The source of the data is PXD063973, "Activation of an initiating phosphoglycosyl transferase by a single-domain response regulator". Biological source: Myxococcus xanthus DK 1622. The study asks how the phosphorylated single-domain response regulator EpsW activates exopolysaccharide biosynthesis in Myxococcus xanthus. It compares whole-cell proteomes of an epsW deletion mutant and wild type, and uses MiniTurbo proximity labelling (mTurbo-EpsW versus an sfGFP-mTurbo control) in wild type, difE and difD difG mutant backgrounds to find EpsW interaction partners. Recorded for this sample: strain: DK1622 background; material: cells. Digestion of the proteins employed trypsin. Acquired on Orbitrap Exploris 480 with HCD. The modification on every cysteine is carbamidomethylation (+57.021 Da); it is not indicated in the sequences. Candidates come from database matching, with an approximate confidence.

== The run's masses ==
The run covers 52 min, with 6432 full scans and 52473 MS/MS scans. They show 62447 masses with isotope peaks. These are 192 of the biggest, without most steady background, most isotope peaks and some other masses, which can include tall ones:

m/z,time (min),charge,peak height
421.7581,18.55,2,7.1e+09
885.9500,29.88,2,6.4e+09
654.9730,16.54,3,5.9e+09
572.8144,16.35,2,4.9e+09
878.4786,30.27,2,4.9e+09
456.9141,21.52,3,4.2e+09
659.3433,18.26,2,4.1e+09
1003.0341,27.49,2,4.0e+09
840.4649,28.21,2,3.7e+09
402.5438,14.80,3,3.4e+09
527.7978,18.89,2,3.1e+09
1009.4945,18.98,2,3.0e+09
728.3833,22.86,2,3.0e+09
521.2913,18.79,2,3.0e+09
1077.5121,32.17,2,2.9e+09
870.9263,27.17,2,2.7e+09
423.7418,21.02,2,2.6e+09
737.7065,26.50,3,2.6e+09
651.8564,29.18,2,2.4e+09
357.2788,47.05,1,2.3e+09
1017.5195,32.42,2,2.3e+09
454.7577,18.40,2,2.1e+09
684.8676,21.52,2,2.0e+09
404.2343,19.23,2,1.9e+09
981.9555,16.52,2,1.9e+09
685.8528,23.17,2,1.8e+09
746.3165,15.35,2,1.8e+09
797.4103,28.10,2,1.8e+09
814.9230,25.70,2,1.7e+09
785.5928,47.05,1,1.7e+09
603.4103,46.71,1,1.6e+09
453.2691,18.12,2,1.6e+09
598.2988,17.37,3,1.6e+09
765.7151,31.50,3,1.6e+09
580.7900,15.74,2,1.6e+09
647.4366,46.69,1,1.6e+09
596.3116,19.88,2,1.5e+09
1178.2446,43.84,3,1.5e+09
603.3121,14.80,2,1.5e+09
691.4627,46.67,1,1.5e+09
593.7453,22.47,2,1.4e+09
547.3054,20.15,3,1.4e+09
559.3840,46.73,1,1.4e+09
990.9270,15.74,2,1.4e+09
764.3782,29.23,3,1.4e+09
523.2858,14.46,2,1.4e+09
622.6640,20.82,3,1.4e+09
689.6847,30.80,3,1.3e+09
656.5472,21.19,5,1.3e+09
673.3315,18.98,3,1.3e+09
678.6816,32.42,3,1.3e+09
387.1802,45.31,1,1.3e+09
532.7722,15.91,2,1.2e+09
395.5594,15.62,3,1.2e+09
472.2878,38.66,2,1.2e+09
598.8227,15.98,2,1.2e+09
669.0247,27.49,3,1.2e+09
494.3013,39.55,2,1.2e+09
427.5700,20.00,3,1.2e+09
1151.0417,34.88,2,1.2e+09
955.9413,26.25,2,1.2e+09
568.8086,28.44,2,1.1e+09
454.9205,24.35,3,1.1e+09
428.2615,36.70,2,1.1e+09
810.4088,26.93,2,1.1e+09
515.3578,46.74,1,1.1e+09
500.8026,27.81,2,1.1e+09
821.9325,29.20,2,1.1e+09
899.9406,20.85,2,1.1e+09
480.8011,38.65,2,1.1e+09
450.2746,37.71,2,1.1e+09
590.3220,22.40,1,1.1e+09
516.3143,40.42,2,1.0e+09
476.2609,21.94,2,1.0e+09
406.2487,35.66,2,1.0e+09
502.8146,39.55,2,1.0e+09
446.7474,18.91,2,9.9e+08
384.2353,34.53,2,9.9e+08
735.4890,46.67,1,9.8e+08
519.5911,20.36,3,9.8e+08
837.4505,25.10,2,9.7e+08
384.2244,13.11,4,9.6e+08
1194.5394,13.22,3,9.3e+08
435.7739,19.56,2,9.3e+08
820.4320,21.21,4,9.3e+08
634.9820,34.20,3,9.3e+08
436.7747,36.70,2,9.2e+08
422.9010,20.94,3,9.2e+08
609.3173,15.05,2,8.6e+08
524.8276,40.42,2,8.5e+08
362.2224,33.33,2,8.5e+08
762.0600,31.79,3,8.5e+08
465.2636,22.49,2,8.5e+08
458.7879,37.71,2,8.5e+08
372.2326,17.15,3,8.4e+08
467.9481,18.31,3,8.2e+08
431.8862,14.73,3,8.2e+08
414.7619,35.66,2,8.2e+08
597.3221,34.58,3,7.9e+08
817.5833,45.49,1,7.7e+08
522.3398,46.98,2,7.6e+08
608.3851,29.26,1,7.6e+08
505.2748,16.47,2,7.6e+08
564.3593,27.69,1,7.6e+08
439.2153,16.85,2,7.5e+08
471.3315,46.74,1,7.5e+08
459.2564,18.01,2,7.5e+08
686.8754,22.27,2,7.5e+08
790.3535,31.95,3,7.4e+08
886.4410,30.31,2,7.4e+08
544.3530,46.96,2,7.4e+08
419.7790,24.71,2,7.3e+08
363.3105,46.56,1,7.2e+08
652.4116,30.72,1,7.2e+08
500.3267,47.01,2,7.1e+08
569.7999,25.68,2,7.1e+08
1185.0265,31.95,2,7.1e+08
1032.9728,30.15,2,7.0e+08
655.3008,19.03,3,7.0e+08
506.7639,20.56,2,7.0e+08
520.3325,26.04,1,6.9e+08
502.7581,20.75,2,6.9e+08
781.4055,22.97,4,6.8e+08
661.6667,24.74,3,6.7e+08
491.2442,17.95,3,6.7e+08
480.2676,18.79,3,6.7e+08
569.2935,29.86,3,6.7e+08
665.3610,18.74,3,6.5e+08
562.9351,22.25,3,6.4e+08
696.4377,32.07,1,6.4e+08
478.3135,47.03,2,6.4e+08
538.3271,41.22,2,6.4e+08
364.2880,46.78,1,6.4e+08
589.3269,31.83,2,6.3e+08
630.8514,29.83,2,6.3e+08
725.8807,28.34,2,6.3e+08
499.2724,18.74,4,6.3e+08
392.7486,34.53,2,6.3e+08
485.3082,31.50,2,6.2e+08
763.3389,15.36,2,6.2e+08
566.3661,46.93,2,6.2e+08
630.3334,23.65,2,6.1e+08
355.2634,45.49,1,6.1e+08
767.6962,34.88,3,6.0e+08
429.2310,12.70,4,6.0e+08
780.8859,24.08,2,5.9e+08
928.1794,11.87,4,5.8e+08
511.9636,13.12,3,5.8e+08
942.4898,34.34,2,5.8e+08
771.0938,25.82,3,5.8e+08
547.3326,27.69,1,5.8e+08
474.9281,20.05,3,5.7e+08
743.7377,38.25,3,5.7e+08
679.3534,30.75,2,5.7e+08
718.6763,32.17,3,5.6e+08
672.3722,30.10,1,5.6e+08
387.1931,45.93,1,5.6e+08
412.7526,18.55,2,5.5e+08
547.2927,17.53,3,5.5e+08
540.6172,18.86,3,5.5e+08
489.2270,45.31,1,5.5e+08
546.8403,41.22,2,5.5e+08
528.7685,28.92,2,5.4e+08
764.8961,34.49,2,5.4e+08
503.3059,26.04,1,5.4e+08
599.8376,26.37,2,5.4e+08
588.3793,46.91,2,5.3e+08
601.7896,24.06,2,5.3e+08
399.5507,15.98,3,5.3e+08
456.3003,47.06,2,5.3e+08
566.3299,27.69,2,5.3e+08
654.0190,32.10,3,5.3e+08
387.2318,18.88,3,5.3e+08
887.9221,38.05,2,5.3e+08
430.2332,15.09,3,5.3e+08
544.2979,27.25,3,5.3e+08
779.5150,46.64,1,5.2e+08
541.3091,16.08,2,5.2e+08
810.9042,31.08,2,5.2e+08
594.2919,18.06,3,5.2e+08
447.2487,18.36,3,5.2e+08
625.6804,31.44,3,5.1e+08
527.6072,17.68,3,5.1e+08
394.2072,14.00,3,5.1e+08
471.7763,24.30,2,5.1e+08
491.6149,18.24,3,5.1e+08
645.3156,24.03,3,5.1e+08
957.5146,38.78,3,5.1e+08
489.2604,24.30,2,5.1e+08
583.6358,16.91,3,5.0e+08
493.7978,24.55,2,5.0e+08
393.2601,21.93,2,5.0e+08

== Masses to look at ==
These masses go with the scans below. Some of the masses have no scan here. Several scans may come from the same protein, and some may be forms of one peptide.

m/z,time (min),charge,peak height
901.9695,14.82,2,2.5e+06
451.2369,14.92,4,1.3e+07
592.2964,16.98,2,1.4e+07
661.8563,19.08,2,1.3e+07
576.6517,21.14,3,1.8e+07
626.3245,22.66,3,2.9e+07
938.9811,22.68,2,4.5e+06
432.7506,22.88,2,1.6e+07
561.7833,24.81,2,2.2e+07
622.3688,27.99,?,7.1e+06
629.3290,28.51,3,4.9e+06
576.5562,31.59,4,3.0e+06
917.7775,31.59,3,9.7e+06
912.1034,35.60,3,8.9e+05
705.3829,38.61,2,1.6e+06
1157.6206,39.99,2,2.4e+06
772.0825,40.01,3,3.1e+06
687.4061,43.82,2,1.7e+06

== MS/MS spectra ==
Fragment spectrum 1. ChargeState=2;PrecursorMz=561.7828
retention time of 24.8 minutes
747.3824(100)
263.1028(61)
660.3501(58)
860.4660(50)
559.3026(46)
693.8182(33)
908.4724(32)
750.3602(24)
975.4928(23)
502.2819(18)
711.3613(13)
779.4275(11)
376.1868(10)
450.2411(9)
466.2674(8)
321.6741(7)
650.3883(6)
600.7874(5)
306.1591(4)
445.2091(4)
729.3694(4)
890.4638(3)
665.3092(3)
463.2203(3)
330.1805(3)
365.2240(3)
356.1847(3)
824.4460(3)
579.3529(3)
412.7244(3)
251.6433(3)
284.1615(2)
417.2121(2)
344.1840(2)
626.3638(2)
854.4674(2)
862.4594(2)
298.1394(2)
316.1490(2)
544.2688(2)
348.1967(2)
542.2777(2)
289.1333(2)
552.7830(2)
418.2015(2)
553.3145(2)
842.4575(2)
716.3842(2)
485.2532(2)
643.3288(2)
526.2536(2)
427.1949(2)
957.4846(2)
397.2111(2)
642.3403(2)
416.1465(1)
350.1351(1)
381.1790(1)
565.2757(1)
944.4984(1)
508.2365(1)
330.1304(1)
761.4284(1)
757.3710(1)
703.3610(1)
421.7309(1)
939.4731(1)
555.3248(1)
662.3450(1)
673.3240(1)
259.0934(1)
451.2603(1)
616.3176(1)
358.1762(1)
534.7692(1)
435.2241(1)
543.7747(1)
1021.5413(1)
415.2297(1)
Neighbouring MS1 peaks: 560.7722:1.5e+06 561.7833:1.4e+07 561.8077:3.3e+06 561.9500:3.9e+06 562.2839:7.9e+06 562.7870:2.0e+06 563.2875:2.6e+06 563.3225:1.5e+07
Sequence: FDLSTGPVMR - secure
Protein: Non-ribosomal peptide synthetase (MXAN_4296, Q1D4F2)
Ion assignments: 306.1591 y2, 502.2819 y4, 559.3026 y5, 660.3501 y6, 747.3824 y7, 860.4660 y8, 975.4928 y9, 263.1028 b2, 376.1868 b3, 463.2203 b4, 289.1333 y2-NH3, 485.2532 y4-NH3, 542.2777 y5-NH3, 642.3403 y6-H2O, 643.3288 y6-NH3, 321.6741 y6-H2O++, 729.3694 y7-H2O, 842.4575 y8-H2O, 421.7309 y8-H2O++, 957.4846 y9-H2O, 358.1762 b3-H2O, 445.2091 b4-H2O, 435.2241 a4, 552.7830 precursor-H2O++, 298.1394 internal DLS-H2O, 316.1490 internal DLS

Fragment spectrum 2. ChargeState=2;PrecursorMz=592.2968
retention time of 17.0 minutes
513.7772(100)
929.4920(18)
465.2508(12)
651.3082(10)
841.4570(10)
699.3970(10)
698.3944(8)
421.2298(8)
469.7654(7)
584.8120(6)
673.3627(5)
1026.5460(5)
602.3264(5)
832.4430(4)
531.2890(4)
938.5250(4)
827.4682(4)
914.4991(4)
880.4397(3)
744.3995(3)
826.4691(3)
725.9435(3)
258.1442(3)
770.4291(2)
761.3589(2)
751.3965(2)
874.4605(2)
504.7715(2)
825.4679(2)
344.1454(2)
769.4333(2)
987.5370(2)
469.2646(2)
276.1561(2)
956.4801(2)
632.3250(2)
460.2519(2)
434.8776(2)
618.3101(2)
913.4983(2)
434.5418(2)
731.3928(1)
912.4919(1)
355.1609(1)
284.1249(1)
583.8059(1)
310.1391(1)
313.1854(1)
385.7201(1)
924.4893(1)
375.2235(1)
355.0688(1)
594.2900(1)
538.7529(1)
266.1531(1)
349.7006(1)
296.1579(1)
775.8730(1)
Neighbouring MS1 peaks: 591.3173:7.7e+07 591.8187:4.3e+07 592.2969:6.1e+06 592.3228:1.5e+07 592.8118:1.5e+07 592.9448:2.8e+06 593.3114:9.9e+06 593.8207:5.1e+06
Sequence: DMPAAPGQQLR - probable
Protein: Non-ribosomal peptide synthetase (MXAN_4296, Q1D4F2)
Ion assignments: 698.3944 y6, 349.7006 y6++, 769.4333 y7, 469.2646 y9++
Another precursor seems to contribute: ASPPTLNEVEK/2 at m/z 592.81, with 276.1561 y2, 375.2235 y3, 618.3101 y5, 731.3928 y6, 832.4430 y7, 929.4920 y8, 1026.5460 y9

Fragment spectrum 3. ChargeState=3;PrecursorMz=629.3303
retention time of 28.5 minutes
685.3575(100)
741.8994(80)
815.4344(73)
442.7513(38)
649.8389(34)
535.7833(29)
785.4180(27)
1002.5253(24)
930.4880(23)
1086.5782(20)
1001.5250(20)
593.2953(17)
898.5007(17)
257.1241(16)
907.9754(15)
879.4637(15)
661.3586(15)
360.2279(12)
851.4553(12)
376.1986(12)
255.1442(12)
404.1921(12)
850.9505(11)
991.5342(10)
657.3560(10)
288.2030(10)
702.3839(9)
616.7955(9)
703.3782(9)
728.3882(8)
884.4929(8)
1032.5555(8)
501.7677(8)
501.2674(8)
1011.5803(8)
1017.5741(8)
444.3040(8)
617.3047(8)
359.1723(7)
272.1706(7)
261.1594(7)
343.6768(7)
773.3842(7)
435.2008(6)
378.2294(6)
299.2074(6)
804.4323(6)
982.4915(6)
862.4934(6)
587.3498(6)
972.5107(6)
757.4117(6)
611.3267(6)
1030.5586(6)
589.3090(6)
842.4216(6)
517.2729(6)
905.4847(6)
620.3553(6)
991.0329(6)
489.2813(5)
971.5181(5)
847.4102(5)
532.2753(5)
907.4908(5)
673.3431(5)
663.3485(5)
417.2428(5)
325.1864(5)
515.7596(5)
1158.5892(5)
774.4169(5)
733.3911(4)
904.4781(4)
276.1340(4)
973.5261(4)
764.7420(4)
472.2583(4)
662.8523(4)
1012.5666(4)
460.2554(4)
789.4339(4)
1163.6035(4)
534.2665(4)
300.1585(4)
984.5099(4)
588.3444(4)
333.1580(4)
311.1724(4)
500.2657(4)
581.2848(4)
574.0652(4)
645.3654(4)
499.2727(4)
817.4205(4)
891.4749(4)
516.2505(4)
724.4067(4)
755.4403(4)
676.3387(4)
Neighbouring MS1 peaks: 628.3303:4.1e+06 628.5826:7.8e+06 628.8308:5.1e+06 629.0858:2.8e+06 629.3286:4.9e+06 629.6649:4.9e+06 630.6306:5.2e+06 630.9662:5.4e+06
Sequence: AGGAFLALDADEPVDRLR - secure
Protein: Non-ribosomal peptide synthetase (MXAN_4296, Q1D4F2)
Ion assignments: 288.2030 y2, 444.3040 y3, 378.2294 y6++, 884.4929 y7, 442.7513 y7++, 500.2657 y8++, 535.7833 y9++, 593.2953 y10++, 649.8389 y11++, 685.3575 y12++, 741.8994 y13++, 815.4344 y14++, 850.9505 y15++, 879.4637 y16++, 907.9754 y17++, 257.1241 b4, 404.1921 b5, 517.2729 b6, 982.4915 y8-NH3, 733.3911 y13-NH3++, 376.1986 a5, 489.2813 a6, 261.1594 internal FL, 276.1340 internal GAF, 333.1580 internal GGAF, 851.4553 y15++ M+1

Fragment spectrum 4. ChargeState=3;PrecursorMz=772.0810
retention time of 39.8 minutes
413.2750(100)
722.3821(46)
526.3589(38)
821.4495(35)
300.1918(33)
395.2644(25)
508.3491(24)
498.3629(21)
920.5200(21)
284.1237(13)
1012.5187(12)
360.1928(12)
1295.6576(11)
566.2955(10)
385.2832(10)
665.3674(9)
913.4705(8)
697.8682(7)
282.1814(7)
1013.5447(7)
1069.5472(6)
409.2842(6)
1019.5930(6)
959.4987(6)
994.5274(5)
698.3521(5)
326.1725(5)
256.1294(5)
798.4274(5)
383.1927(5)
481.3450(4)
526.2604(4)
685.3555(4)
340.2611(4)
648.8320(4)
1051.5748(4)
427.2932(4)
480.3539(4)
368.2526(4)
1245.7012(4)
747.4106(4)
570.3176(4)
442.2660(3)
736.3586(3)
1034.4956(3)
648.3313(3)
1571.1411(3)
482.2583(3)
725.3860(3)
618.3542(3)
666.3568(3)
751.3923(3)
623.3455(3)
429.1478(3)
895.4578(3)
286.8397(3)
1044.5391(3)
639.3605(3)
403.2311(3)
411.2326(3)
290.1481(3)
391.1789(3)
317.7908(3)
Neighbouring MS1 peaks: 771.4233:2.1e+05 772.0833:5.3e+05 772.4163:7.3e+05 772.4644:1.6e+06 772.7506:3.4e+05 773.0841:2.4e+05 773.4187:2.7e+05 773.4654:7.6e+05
Sequence: VAASLQDLDVGPEVVVGVYLDR - secure
Protein: Non-ribosomal peptide synthetase (MXAN_4296, Q1D4F2)
Ion assignments: 290.1481 y2, 403.2311 y3, 566.2955 y4, 665.3674 y5, 722.3821 y6, 821.4495 y7, 411.2326 y7++, 920.5200 y8, 1019.5930 y9, 1245.7012 y11, 623.3455 y11++, 442.2660 b5, 570.3176 b6, 685.3555 b7, 798.4274 b8, 913.4705 b9, 1012.5187 b10, 1069.5472 b11, 1295.6576 b13, 648.3313 y5-NH3, 895.4578 b9-H2O, 994.5274 b10-H2O, 284.1237 internal GPE, 326.1725 internal PEV, 383.1927 internal VGPE

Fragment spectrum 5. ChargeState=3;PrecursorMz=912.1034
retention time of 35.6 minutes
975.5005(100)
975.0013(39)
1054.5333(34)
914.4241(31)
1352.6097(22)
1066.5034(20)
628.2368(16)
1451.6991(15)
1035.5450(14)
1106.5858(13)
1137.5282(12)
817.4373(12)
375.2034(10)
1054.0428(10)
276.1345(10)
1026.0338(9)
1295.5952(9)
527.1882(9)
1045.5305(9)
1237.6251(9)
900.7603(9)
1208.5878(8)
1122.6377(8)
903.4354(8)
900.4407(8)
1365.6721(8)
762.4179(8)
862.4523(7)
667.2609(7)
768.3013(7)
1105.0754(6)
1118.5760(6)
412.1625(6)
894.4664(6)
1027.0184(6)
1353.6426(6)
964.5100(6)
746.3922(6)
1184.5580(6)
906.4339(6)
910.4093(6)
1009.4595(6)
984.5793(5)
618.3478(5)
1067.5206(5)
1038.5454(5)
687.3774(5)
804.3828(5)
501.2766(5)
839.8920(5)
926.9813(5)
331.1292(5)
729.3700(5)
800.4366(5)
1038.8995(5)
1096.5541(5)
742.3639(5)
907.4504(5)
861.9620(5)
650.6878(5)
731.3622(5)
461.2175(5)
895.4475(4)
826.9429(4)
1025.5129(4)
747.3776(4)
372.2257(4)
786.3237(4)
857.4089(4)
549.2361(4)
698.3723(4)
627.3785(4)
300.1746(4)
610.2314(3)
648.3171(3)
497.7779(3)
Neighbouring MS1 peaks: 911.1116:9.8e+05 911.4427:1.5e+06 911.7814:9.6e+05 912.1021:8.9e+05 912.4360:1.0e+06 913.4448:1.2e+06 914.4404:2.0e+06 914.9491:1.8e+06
Sequence: [Gln->pyro-Glu]-QWNDTGTPEAEGACLHALIEAQALR - probable
Protein: Non-ribosomal peptide synthetase (MXAN_4296, Q1D4F2)
Ion assignments: 687.3774 y6, 984.5793 y9, 861.9620 y16++, 975.0013 y18++, 1025.5129 y19++, 1054.0428 y20++, 412.1625 b3, 527.1882 b4, 628.2368 b5, 817.4373 y15-H2O++, 1045.5305 y20-NH3++, 610.2314 b5-H2O, 768.3013 b7-H2O, 906.4339 precursor-NH3+++

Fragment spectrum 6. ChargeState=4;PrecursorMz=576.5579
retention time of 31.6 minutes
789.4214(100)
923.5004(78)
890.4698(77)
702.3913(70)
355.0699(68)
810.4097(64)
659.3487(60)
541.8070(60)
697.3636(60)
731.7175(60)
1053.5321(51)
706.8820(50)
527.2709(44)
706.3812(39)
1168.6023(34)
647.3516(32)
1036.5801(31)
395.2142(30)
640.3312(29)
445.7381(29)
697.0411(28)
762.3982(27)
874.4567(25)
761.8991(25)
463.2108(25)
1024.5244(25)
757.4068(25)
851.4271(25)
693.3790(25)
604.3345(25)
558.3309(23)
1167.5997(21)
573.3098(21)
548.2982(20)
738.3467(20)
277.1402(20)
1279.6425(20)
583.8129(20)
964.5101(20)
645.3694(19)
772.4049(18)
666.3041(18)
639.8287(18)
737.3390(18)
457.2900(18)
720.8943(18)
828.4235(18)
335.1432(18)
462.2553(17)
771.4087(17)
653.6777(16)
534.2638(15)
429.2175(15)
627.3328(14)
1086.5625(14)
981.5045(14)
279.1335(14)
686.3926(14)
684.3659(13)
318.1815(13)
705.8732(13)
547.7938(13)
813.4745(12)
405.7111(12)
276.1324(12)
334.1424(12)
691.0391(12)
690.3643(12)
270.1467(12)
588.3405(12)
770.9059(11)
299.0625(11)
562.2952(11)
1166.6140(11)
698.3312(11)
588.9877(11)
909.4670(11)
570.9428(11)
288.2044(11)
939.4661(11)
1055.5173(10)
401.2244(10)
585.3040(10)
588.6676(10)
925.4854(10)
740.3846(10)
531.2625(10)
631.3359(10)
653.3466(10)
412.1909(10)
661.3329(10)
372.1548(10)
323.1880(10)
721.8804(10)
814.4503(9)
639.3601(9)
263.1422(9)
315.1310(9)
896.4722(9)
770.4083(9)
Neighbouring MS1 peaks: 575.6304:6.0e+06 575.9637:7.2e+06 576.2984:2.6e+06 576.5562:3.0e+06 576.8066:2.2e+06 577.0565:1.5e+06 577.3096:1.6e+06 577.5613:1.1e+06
Sequence: DVLPDHLAYILYTSGSTGRPK - secure
Protein: Non-ribosomal peptide synthetase (MXAN_4296, Q1D4F2)
Ion assignments: 457.2900 y4, 558.3309 y5, 645.3694 y6, 323.1880 y6++, 702.3913 y7, 789.4214 y8, 395.2142 y8++, 890.4698 y9, 445.7381 y9++, 1053.5321 y10, 527.2709 y10++, 1166.6140 y11, 583.8129 y11++, 721.8804 y13++, 757.4068 y14++, 659.3487 y18+++, 697.0411 y19+++, 771.4087 y8-H2O, 772.4049 b7-H2O, 534.2638 internal PDHLA

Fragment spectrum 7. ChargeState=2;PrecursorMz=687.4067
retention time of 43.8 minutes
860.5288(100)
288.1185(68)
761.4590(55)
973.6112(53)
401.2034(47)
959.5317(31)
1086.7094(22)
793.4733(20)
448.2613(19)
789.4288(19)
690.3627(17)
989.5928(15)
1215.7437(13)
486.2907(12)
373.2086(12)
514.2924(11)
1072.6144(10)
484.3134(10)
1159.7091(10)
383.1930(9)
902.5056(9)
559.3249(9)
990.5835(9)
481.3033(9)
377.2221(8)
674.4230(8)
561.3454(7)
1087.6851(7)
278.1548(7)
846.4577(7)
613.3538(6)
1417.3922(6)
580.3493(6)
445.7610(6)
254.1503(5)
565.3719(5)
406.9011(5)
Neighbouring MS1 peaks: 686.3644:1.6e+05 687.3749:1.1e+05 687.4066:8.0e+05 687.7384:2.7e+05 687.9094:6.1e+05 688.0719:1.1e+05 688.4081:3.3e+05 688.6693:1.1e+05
Sequence: SAELIVSLLAVMK - secure
Protein: Non-ribosomal peptide synthetase (MXAN_4296, Q1D4F2)
Ion assignments: 278.1548 y2, 377.2221 y3, 448.2613 y4, 561.3454 y5, 674.4230 y6, 761.4590 y7, 860.5288 y8, 973.6112 y9, 1086.7094 y10, 1215.7437 y11, 288.1185 b3, 401.2034 b4, 514.2924 b5, 613.3538 b6, 383.1930 b4-H2O, 373.2086 a4, 486.2907 a5

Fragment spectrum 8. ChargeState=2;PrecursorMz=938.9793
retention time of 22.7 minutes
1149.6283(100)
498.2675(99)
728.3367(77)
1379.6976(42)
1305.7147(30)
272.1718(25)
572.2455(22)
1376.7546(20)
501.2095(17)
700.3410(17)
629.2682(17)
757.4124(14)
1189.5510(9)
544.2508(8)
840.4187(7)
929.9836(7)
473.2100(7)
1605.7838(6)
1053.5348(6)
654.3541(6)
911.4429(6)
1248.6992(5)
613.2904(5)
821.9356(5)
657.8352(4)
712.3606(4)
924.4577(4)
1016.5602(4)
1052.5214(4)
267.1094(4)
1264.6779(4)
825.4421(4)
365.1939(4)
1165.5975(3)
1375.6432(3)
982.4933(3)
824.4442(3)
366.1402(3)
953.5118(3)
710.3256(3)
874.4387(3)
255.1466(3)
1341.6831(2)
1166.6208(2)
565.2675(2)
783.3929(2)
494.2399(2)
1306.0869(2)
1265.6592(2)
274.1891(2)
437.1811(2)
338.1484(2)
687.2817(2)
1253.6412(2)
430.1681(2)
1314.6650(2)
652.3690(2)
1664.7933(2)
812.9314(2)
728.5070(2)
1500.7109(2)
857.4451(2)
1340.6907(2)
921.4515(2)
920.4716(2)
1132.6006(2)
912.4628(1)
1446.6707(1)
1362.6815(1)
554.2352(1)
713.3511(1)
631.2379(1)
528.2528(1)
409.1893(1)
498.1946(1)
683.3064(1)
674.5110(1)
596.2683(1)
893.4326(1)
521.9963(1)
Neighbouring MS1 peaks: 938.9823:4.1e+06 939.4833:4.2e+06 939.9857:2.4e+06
Sequence: YAEHAGVPVQIVDPEPR - secure
Protein: Non-ribosomal peptide synthetase (MXAN_4296, Q1D4F2)
Ion assignments: 272.1718 y2, 498.2675 y4, 613.2904 y5, 712.3606 y6, 825.4421 y7, 953.5118 y8, 1149.6283 y10, 1248.6992 y11, 1305.7147 y12, 1376.7546 y13, 757.4124 y14++, 821.9356 y15++, 857.4451 y16++, 501.2095 b4, 572.2455 b5, 629.2682 b6, 728.3367 b7, 924.4577 b9, 1052.5214 b10, 1165.5975 b11, 1264.6779 b12, 1379.6976 b13, 1605.7838 b15, 255.1466 y2-NH3, 596.2683 y5-NH3, 1132.6006 y10-NH3, 812.9314 y15-H2O++, 554.2352 b5-H2O, 710.3256 b7-H2O, 1362.6815 b13-NH3, 544.2508 a5, 700.3410 a7, 929.9836 precursor-H2O++, 267.1094 internal EH, 338.1484 internal AEH, 365.1939 internal HAGV, 652.3690 internal PVQIVD

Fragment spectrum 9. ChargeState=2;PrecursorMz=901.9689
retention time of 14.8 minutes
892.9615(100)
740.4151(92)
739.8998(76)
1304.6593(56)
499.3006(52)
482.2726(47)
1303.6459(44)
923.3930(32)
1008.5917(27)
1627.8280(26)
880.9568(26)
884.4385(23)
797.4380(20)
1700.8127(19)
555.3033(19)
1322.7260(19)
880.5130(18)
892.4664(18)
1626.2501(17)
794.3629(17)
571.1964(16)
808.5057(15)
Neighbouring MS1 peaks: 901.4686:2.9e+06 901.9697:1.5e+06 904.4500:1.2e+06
Sequence: AHDRGQEEAPIVPVQR with an M+1 precursor - probable
Protein: Non-ribosomal peptide synthetase (MXAN_4296, Q1D4F2)
Ion assignments: 499.3006 y4, 808.5057 y7, 1008.5917 y9, 1322.7260 y12, 739.8998 y13++, 797.4380 y14++, 794.3629 b7, 923.3930 b8, 1303.6459 b12, 1627.8280 b15, 482.2726 y4-NH3, 892.4664 precursor-H2O++, 892.9615 precursor-NH3++, 1304.6593 b12 M+1

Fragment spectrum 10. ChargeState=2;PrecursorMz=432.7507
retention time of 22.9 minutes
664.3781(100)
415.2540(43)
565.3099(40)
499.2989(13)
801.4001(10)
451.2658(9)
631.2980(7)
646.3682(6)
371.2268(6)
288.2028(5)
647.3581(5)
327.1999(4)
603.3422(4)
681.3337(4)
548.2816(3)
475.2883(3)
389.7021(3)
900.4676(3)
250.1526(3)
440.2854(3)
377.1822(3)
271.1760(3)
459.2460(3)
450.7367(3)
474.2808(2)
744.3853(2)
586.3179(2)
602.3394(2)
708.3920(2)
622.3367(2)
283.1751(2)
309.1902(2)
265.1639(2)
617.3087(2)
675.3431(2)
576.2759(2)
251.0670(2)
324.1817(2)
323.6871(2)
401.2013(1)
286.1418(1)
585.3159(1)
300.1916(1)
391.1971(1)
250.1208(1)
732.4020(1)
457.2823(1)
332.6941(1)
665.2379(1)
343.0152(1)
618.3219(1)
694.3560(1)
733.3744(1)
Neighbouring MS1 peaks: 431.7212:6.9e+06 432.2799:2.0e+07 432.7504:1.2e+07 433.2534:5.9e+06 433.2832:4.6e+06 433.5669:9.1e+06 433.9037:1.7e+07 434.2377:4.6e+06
Sequence: SIVNYLR - secure
Protein: Non-ribosomal peptide synthetase (MXAN_4296, Q1D4F2)
Ion assignments: 288.2028 y2, 451.2658 y3, 565.3099 y4, 664.3781 y5, 332.6941 y5++, 300.1916 b3, 271.1760 y2-NH3, 548.2816 y4-NH3, 324.1817 y5-NH3++, 327.1999 internal IVN, 377.1822 internal VNY, 391.1971 internal NYL
Another precursor seems to contribute: LVGEVGLGDFHR/3 at m/z 433.57, with 459.2460 y3, 631.2980 y5, 801.4001 y7, 900.4676 y8

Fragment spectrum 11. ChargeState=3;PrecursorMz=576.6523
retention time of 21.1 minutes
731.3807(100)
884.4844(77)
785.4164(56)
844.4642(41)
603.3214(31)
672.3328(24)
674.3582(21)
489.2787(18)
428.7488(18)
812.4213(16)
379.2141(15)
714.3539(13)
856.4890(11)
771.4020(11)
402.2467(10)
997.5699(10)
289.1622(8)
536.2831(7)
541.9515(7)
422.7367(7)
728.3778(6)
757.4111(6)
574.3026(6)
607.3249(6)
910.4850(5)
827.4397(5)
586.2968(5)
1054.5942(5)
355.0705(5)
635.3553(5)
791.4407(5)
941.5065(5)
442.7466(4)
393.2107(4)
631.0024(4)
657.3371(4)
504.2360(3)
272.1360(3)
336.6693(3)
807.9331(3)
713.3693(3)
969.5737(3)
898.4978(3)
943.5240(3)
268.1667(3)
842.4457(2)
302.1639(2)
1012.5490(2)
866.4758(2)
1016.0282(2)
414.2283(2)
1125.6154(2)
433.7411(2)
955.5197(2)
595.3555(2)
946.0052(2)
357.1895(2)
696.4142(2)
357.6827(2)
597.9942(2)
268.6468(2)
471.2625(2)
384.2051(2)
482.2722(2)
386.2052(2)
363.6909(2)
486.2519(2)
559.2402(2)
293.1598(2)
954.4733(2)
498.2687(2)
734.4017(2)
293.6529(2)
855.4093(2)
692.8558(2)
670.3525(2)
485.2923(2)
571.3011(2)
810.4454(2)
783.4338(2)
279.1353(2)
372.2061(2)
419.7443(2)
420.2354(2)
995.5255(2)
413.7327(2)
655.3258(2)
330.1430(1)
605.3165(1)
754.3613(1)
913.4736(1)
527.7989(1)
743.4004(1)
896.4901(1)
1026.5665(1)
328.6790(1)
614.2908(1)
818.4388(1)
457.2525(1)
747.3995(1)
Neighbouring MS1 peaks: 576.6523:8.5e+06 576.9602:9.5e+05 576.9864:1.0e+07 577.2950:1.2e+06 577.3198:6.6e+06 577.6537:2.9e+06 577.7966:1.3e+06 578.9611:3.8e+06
Sequence: LTGREDLVLGANSINR - secure
Protein: Non-ribosomal peptide synthetase (MXAN_4296, Q1D4F2)
Ion assignments: 289.1622 y2, 402.2467 y3, 489.2787 y4, 603.3214 y5, 302.1639 y5++, 674.3582 y6, 731.3807 y7, 844.4642 y8, 422.7367 y8++, 757.4111 y14++, 807.9331 y15++, 672.3328 b6, 336.6693 b6++, 785.4164 b7, 393.2107 b7++, 884.4844 b8, 442.7466 b8++, 997.5699 b9, 1054.5942 b10, 527.7989 b10++, 272.1360 y2-NH3, 586.2968 y5-NH3, 293.1598 y5-H2O++, 293.6529 y5-NH3++, 657.3371 y6-NH3, 328.6790 y6-H2O++, 713.3693 y7-H2O, 714.3539 y7-NH3, 357.1895 y7-H2O++, 357.6827 y7-NH3++, 827.4397 y8-NH3, 413.7327 y8-H2O++, 384.2051 b7-H2O++, 866.4758 b8-H2O, 433.7411 b8-H2O++, 856.4890 a8, 969.5737 a9, 330.1430 internal GANS, 386.2052 internal ANSI

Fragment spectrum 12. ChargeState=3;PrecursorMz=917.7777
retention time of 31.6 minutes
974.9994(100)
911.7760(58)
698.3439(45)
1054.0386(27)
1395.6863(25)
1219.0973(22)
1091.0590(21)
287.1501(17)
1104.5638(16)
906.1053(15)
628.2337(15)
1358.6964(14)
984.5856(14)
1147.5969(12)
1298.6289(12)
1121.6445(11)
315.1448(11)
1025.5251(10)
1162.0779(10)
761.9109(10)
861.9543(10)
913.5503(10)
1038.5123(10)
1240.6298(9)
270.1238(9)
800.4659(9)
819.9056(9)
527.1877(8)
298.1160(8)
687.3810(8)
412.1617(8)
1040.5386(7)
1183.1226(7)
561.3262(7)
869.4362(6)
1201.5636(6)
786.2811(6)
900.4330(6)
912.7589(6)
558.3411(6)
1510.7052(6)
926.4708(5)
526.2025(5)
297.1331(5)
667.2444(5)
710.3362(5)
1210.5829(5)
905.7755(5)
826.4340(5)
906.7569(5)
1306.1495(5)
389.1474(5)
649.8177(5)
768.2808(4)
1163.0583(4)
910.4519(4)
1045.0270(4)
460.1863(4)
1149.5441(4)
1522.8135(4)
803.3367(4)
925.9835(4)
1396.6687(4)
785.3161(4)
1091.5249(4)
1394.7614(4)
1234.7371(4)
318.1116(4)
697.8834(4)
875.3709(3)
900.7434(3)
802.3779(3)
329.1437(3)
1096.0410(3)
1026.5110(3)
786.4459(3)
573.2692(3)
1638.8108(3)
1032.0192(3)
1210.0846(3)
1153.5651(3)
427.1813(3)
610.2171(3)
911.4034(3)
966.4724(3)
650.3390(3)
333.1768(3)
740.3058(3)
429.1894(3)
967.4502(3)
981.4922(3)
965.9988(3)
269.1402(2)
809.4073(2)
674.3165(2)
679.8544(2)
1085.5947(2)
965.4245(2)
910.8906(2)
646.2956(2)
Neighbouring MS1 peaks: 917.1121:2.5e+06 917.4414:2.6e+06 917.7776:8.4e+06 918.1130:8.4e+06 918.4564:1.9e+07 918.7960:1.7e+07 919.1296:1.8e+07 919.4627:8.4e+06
Against scan 5, this peptide measures about 17.02 Da heavier. The peaks in common include scan 5's y6, y9, y16++, y18++, y19++ and y20++. Moved by the same mass: that scan's b3 to 429.1894.
Sequence: QWNDTGTPEAEGACLHALIEAQALR - secure
Protein: Non-ribosomal peptide synthetase (MXAN_4296, Q1D4F2)
Ion assignments: 558.3411 y5, 687.3810 y6, 800.4659 y7, 913.5503 y8, 984.5856 y9, 1121.6445 y10, 561.3262 y10++, 1234.7371 y11, 1394.7614 y12, 697.8834 y12++, 1522.8135 y14, 761.9109 y14++, 826.4340 y15++, 861.9543 y16++, 926.4708 y17++, 974.9994 y18++, 1025.5251 y19++, 1054.0386 y20++, 1104.5638 y21++, 1162.0779 y22++, 1219.0973 y23++, 315.1448 b2, 429.1894 b3, 803.3367 b7, 965.9988 y18-H2O++, 1045.0270 y20-H2O++, 1096.0410 y21-NH3++, 1153.5651 y22-NH3++, 1210.0846 y23-H2O++, 1210.5829 y23-NH3++, 297.1331 b2-H2O, 298.1160 b2-NH3, 412.1617 b3-NH3, 526.2025 b4-H2O, 527.1877 b4-NH3, 628.2337 b5-NH3, 785.3161 b7-H2O, 875.3709 b16-H2O++, 910.8906 b17-H2O++, 287.1501 a2, 911.7760 precursor-H2O+++, 329.1437 internal EAQ, 427.1813 internal PEAE
Another precursor seems to contribute: AAMDALTQTLVKDPPYGATVTFEGEK/3 at m/z 918.46, with 333.1768 y3, 389.1474 b4, 460.1863 b5, 573.2692 b6, 674.3165 b7, 710.3362 y6, 802.3779 b8, 809.4073 y7, 910.4519 y8, 981.4922 y9, 1038.5123 y10, 1298.6289 y12, 1358.6964 b13, 1395.6863 y13, 1510.7052 y14, 1638.8108 y15

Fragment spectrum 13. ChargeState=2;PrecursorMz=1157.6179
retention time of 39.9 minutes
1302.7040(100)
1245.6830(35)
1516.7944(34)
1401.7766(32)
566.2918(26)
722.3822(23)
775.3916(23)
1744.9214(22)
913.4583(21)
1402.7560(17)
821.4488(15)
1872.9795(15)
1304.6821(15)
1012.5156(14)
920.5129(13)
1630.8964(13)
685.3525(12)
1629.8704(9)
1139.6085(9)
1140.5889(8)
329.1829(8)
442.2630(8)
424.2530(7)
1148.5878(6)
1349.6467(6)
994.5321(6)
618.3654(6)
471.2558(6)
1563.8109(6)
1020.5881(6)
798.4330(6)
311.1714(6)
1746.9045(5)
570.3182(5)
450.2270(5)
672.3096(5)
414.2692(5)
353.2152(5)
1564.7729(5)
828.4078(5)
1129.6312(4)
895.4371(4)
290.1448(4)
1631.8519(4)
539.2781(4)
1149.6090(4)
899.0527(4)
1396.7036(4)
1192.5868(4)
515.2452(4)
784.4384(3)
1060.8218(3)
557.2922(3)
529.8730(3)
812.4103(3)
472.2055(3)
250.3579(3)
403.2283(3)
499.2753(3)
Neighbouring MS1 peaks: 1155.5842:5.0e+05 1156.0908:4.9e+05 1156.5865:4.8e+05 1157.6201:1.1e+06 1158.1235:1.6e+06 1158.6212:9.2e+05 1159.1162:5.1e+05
Same neutral mass as scan 4, at another charge and at about the same time. Recurring here: scan 4's b10, y2, y3, y4, y6, y7, y8 and y11.
Sequence: VAASLQDLDVGPEVVVGVYLDR - secure
Protein: Non-ribosomal peptide synthetase (MXAN_4296, Q1D4F2)
Ion assignments: 290.1448 y2, 403.2283 y3, 566.2918 y4, 722.3822 y6, 821.4488 y7, 920.5129 y8, 1245.6830 y11, 1302.7040 y12, 1401.7766 y13, 1516.7944 y14, 1629.8704 y15, 1744.9214 y16, 1872.9795 y17, 329.1829 b4, 442.2630 b5, 570.3182 b6, 685.3525 b7, 798.4330 b8, 913.4583 b9, 1012.5156 b10, 311.1714 b4-H2O, 424.2530 b5-H2O, 895.4371 b9-H2O, 994.5321 b10-H2O, 1148.5878 b12-H2O, 1631.8519 b17-H2O, 414.2692 a5, 472.2055 internal QDLD

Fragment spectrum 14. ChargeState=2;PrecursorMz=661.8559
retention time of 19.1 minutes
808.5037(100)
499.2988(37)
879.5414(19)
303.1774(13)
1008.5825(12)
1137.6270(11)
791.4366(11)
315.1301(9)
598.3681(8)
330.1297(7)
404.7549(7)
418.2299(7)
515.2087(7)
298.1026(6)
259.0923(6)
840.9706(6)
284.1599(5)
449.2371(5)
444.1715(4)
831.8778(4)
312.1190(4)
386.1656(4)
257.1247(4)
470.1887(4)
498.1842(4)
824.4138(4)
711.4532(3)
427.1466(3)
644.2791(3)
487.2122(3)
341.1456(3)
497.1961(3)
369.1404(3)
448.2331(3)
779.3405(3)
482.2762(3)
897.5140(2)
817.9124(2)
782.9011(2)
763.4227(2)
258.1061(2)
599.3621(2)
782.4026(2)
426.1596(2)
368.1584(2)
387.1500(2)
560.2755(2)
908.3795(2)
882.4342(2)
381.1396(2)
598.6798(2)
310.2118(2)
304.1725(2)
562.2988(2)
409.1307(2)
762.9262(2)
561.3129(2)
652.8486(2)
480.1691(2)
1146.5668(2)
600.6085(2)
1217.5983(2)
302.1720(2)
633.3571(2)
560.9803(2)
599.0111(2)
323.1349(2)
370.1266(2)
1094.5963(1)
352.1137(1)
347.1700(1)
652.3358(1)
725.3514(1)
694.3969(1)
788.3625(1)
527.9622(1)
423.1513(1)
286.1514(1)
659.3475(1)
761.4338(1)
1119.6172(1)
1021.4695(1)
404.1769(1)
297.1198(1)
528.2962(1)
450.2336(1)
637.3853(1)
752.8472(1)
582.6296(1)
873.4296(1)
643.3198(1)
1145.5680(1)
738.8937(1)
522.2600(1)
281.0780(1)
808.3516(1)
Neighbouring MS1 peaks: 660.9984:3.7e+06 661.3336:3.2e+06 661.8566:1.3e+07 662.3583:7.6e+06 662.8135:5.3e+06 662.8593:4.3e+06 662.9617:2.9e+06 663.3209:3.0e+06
Sequence: GQEEAPIVPVQR - secure
Protein: Non-ribosomal peptide synthetase (MXAN_4296, Q1D4F2)
Ion assignments: 303.1774 y2, 499.2988 y4, 598.3681 y5, 711.4532 y6, 808.5037 y7, 404.7549 y7++, 879.5414 y8, 1008.5825 y9, 1137.6270 y10, 315.1301 b3, 444.1715 b4, 515.2087 b5, 725.3514 b7, 824.4138 b8, 286.1514 y2-NH3, 482.2762 y4-NH3, 1119.6172 y10-H2O, 297.1198 b3-H2O, 298.1026 b3-NH3, 426.1596 b4-H2O, 427.1466 b4-NH3, 497.1961 b5-H2O, 498.1842 b5-NH3, 487.2122 a5, 652.8486 precursor-H2O++, 258.1061 internal QE, 259.0923 internal EE, 310.2118 internal PIV, 312.1190 internal EEA-H2O, 330.1297 internal EEA, 369.1404 internal QEE-H2O, 387.1500 internal QEE

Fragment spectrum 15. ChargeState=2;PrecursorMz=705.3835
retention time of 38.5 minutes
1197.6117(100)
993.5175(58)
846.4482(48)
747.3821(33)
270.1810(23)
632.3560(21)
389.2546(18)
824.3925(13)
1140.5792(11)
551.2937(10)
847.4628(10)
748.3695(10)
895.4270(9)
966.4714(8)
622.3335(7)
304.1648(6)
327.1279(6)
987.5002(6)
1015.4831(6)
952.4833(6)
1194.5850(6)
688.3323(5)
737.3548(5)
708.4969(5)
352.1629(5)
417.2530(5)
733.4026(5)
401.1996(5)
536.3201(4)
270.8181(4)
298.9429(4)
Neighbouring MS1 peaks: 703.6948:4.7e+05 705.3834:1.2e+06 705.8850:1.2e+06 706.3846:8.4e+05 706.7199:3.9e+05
Sequence: LVGFFVDNLVMR - secure
Protein: Non-ribosomal peptide synthetase (MXAN_4296, Q1D4F2)
Ion assignments: 632.3560 y5, 747.3821 y6, 846.4482 y7, 993.5175 y8, 1140.5792 y9, 1197.6117 y10, 270.1810 b3, 417.2530 b4, 389.2546 a4, 304.1648 internal VGF, 352.1629 internal GFF

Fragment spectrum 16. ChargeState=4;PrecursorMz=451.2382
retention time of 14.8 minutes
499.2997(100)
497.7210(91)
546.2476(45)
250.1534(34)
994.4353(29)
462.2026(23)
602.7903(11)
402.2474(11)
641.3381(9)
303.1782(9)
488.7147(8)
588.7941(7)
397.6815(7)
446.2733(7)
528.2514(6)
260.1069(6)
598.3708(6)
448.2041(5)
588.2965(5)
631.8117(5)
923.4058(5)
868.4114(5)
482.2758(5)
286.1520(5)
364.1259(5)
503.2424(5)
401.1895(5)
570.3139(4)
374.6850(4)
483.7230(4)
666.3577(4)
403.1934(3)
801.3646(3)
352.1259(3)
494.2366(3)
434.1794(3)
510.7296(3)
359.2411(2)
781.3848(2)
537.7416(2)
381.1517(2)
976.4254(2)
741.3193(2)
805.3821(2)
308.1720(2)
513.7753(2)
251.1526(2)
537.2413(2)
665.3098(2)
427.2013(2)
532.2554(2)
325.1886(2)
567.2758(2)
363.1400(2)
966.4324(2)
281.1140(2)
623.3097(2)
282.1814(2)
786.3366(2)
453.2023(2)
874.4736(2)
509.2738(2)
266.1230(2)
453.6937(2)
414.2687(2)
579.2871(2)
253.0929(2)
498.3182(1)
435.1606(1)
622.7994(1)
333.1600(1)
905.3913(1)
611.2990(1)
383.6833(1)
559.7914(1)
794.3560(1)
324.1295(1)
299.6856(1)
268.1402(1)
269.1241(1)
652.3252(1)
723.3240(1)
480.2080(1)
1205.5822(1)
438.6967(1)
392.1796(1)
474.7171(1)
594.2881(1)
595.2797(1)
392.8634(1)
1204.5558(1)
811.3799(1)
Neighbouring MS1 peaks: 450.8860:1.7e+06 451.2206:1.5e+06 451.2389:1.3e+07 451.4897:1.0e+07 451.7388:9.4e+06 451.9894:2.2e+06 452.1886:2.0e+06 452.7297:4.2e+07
Relative to scan 14, this peptide measures about 479.23 Da heavier. The peaks in common include scan 14's y2, y4 and y5. Shifted by that mass: that scan's b3 to 794.3560 (b7 here), b4 to 923.4058 (b8 here), b5 to 994.4353 (b9 here).
Sequence: AHDRGQEEAPIVPVQR - secure
Protein: Non-ribosomal peptide synthetase (MXAN_4296, Q1D4F2)
Ion assignments: 303.1782 y2, 402.2474 y3, 499.2997 y4, 250.1534 y4++, 598.3708 y5, 299.6856 y5++, 324.1295 b3, 665.3098 b6, 333.1600 b6++, 794.3560 b7, 397.6815 b7++, 923.4058 b8, 462.2026 b8++, 994.4353 b9, 497.7210 b9++, 546.2476 b10++, 602.7903 b11++, 652.3252 b12++, 286.1520 y2-NH3, 482.2758 y4-NH3, 905.3913 b8-H2O, 453.2023 b8-H2O++, 453.6937 b8-NH3++, 976.4254 b9-H2O, 488.7147 b9-H2O++, 537.2413 b10-H2O++, 253.0929 internal HD, 282.1814 internal API, 325.1886 internal PVQ, 537.7416 b10-H2O++ M+1

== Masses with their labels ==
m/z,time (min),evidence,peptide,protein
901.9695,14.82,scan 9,AHDRGQEEAPIVPVQR with an M+1 precursor,Non-ribosomal peptide synthetase (Q1D4F2)
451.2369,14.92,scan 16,AHDRGQEEAPIVPVQR,Non-ribosomal peptide synthetase (Q1D4F2)
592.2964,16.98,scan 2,DMPAAPGQQLR,Non-ribosomal peptide synthetase (Q1D4F2)
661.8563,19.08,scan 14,GQEEAPIVPVQR,Non-ribosomal peptide synthetase (Q1D4F2)
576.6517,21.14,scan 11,LTGREDLVLGANSINR,Non-ribosomal peptide synthetase (Q1D4F2)
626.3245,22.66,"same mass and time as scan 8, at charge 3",YAEHAGVPVQIVDPEPR,Non-ribosomal peptide synthetase (Q1D4F2)
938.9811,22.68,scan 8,YAEHAGVPVQIVDPEPR,Non-ribosomal peptide synthetase (Q1D4F2)
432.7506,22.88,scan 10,SIVNYLR,Non-ribosomal peptide synthetase (Q1D4F2)
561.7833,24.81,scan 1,FDLSTGPVMR,Non-ribosomal peptide synthetase (Q1D4F2)
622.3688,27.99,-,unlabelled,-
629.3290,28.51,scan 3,AGGAFLALDADEPVDRLR,Non-ribosomal peptide synthetase (Q1D4F2)
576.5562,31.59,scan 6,DVLPDHLAYILYTSGSTGRPK,Non-ribosomal peptide synthetase (Q1D4F2)
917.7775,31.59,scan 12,QWNDTGTPEAEGACLHALIEAQALR,Non-ribosomal peptide synthetase (Q1D4F2)
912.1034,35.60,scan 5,[Gln->pyro-Glu]-QWNDTGTPEAEGACLHALIEAQALR,Non-ribosomal peptide synthetase (Q1D4F2)
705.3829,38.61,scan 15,LVGFFVDNLVMR,Non-ribosomal peptide synthetase (Q1D4F2)
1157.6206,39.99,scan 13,VAASLQDLDVGPEVVVGVYLDR,Non-ribosomal peptide synthetase (Q1D4F2)
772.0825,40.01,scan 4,VAASLQDLDVGPEVVVGVYLDR,Non-ribosomal peptide synthetase (Q1D4F2)
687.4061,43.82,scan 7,SAELIVSLLAVMK,Non-ribosomal peptide synthetase (Q1D4F2)

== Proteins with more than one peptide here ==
- Scans 1, 2, 3, 4, 5, 6, 7, 8, 9, 10, 11, 12, 13, 14, 15 and 16: 13 peptides of Non-ribosomal peptide synthetase (MXAN_4296, Q1D4F2). These scans cover residues 54-69, 130-146, 177-186, 333-348, 356-367, 518-542, 568-620, 658-668, 670-690 and 698-704 of its 1435 residues.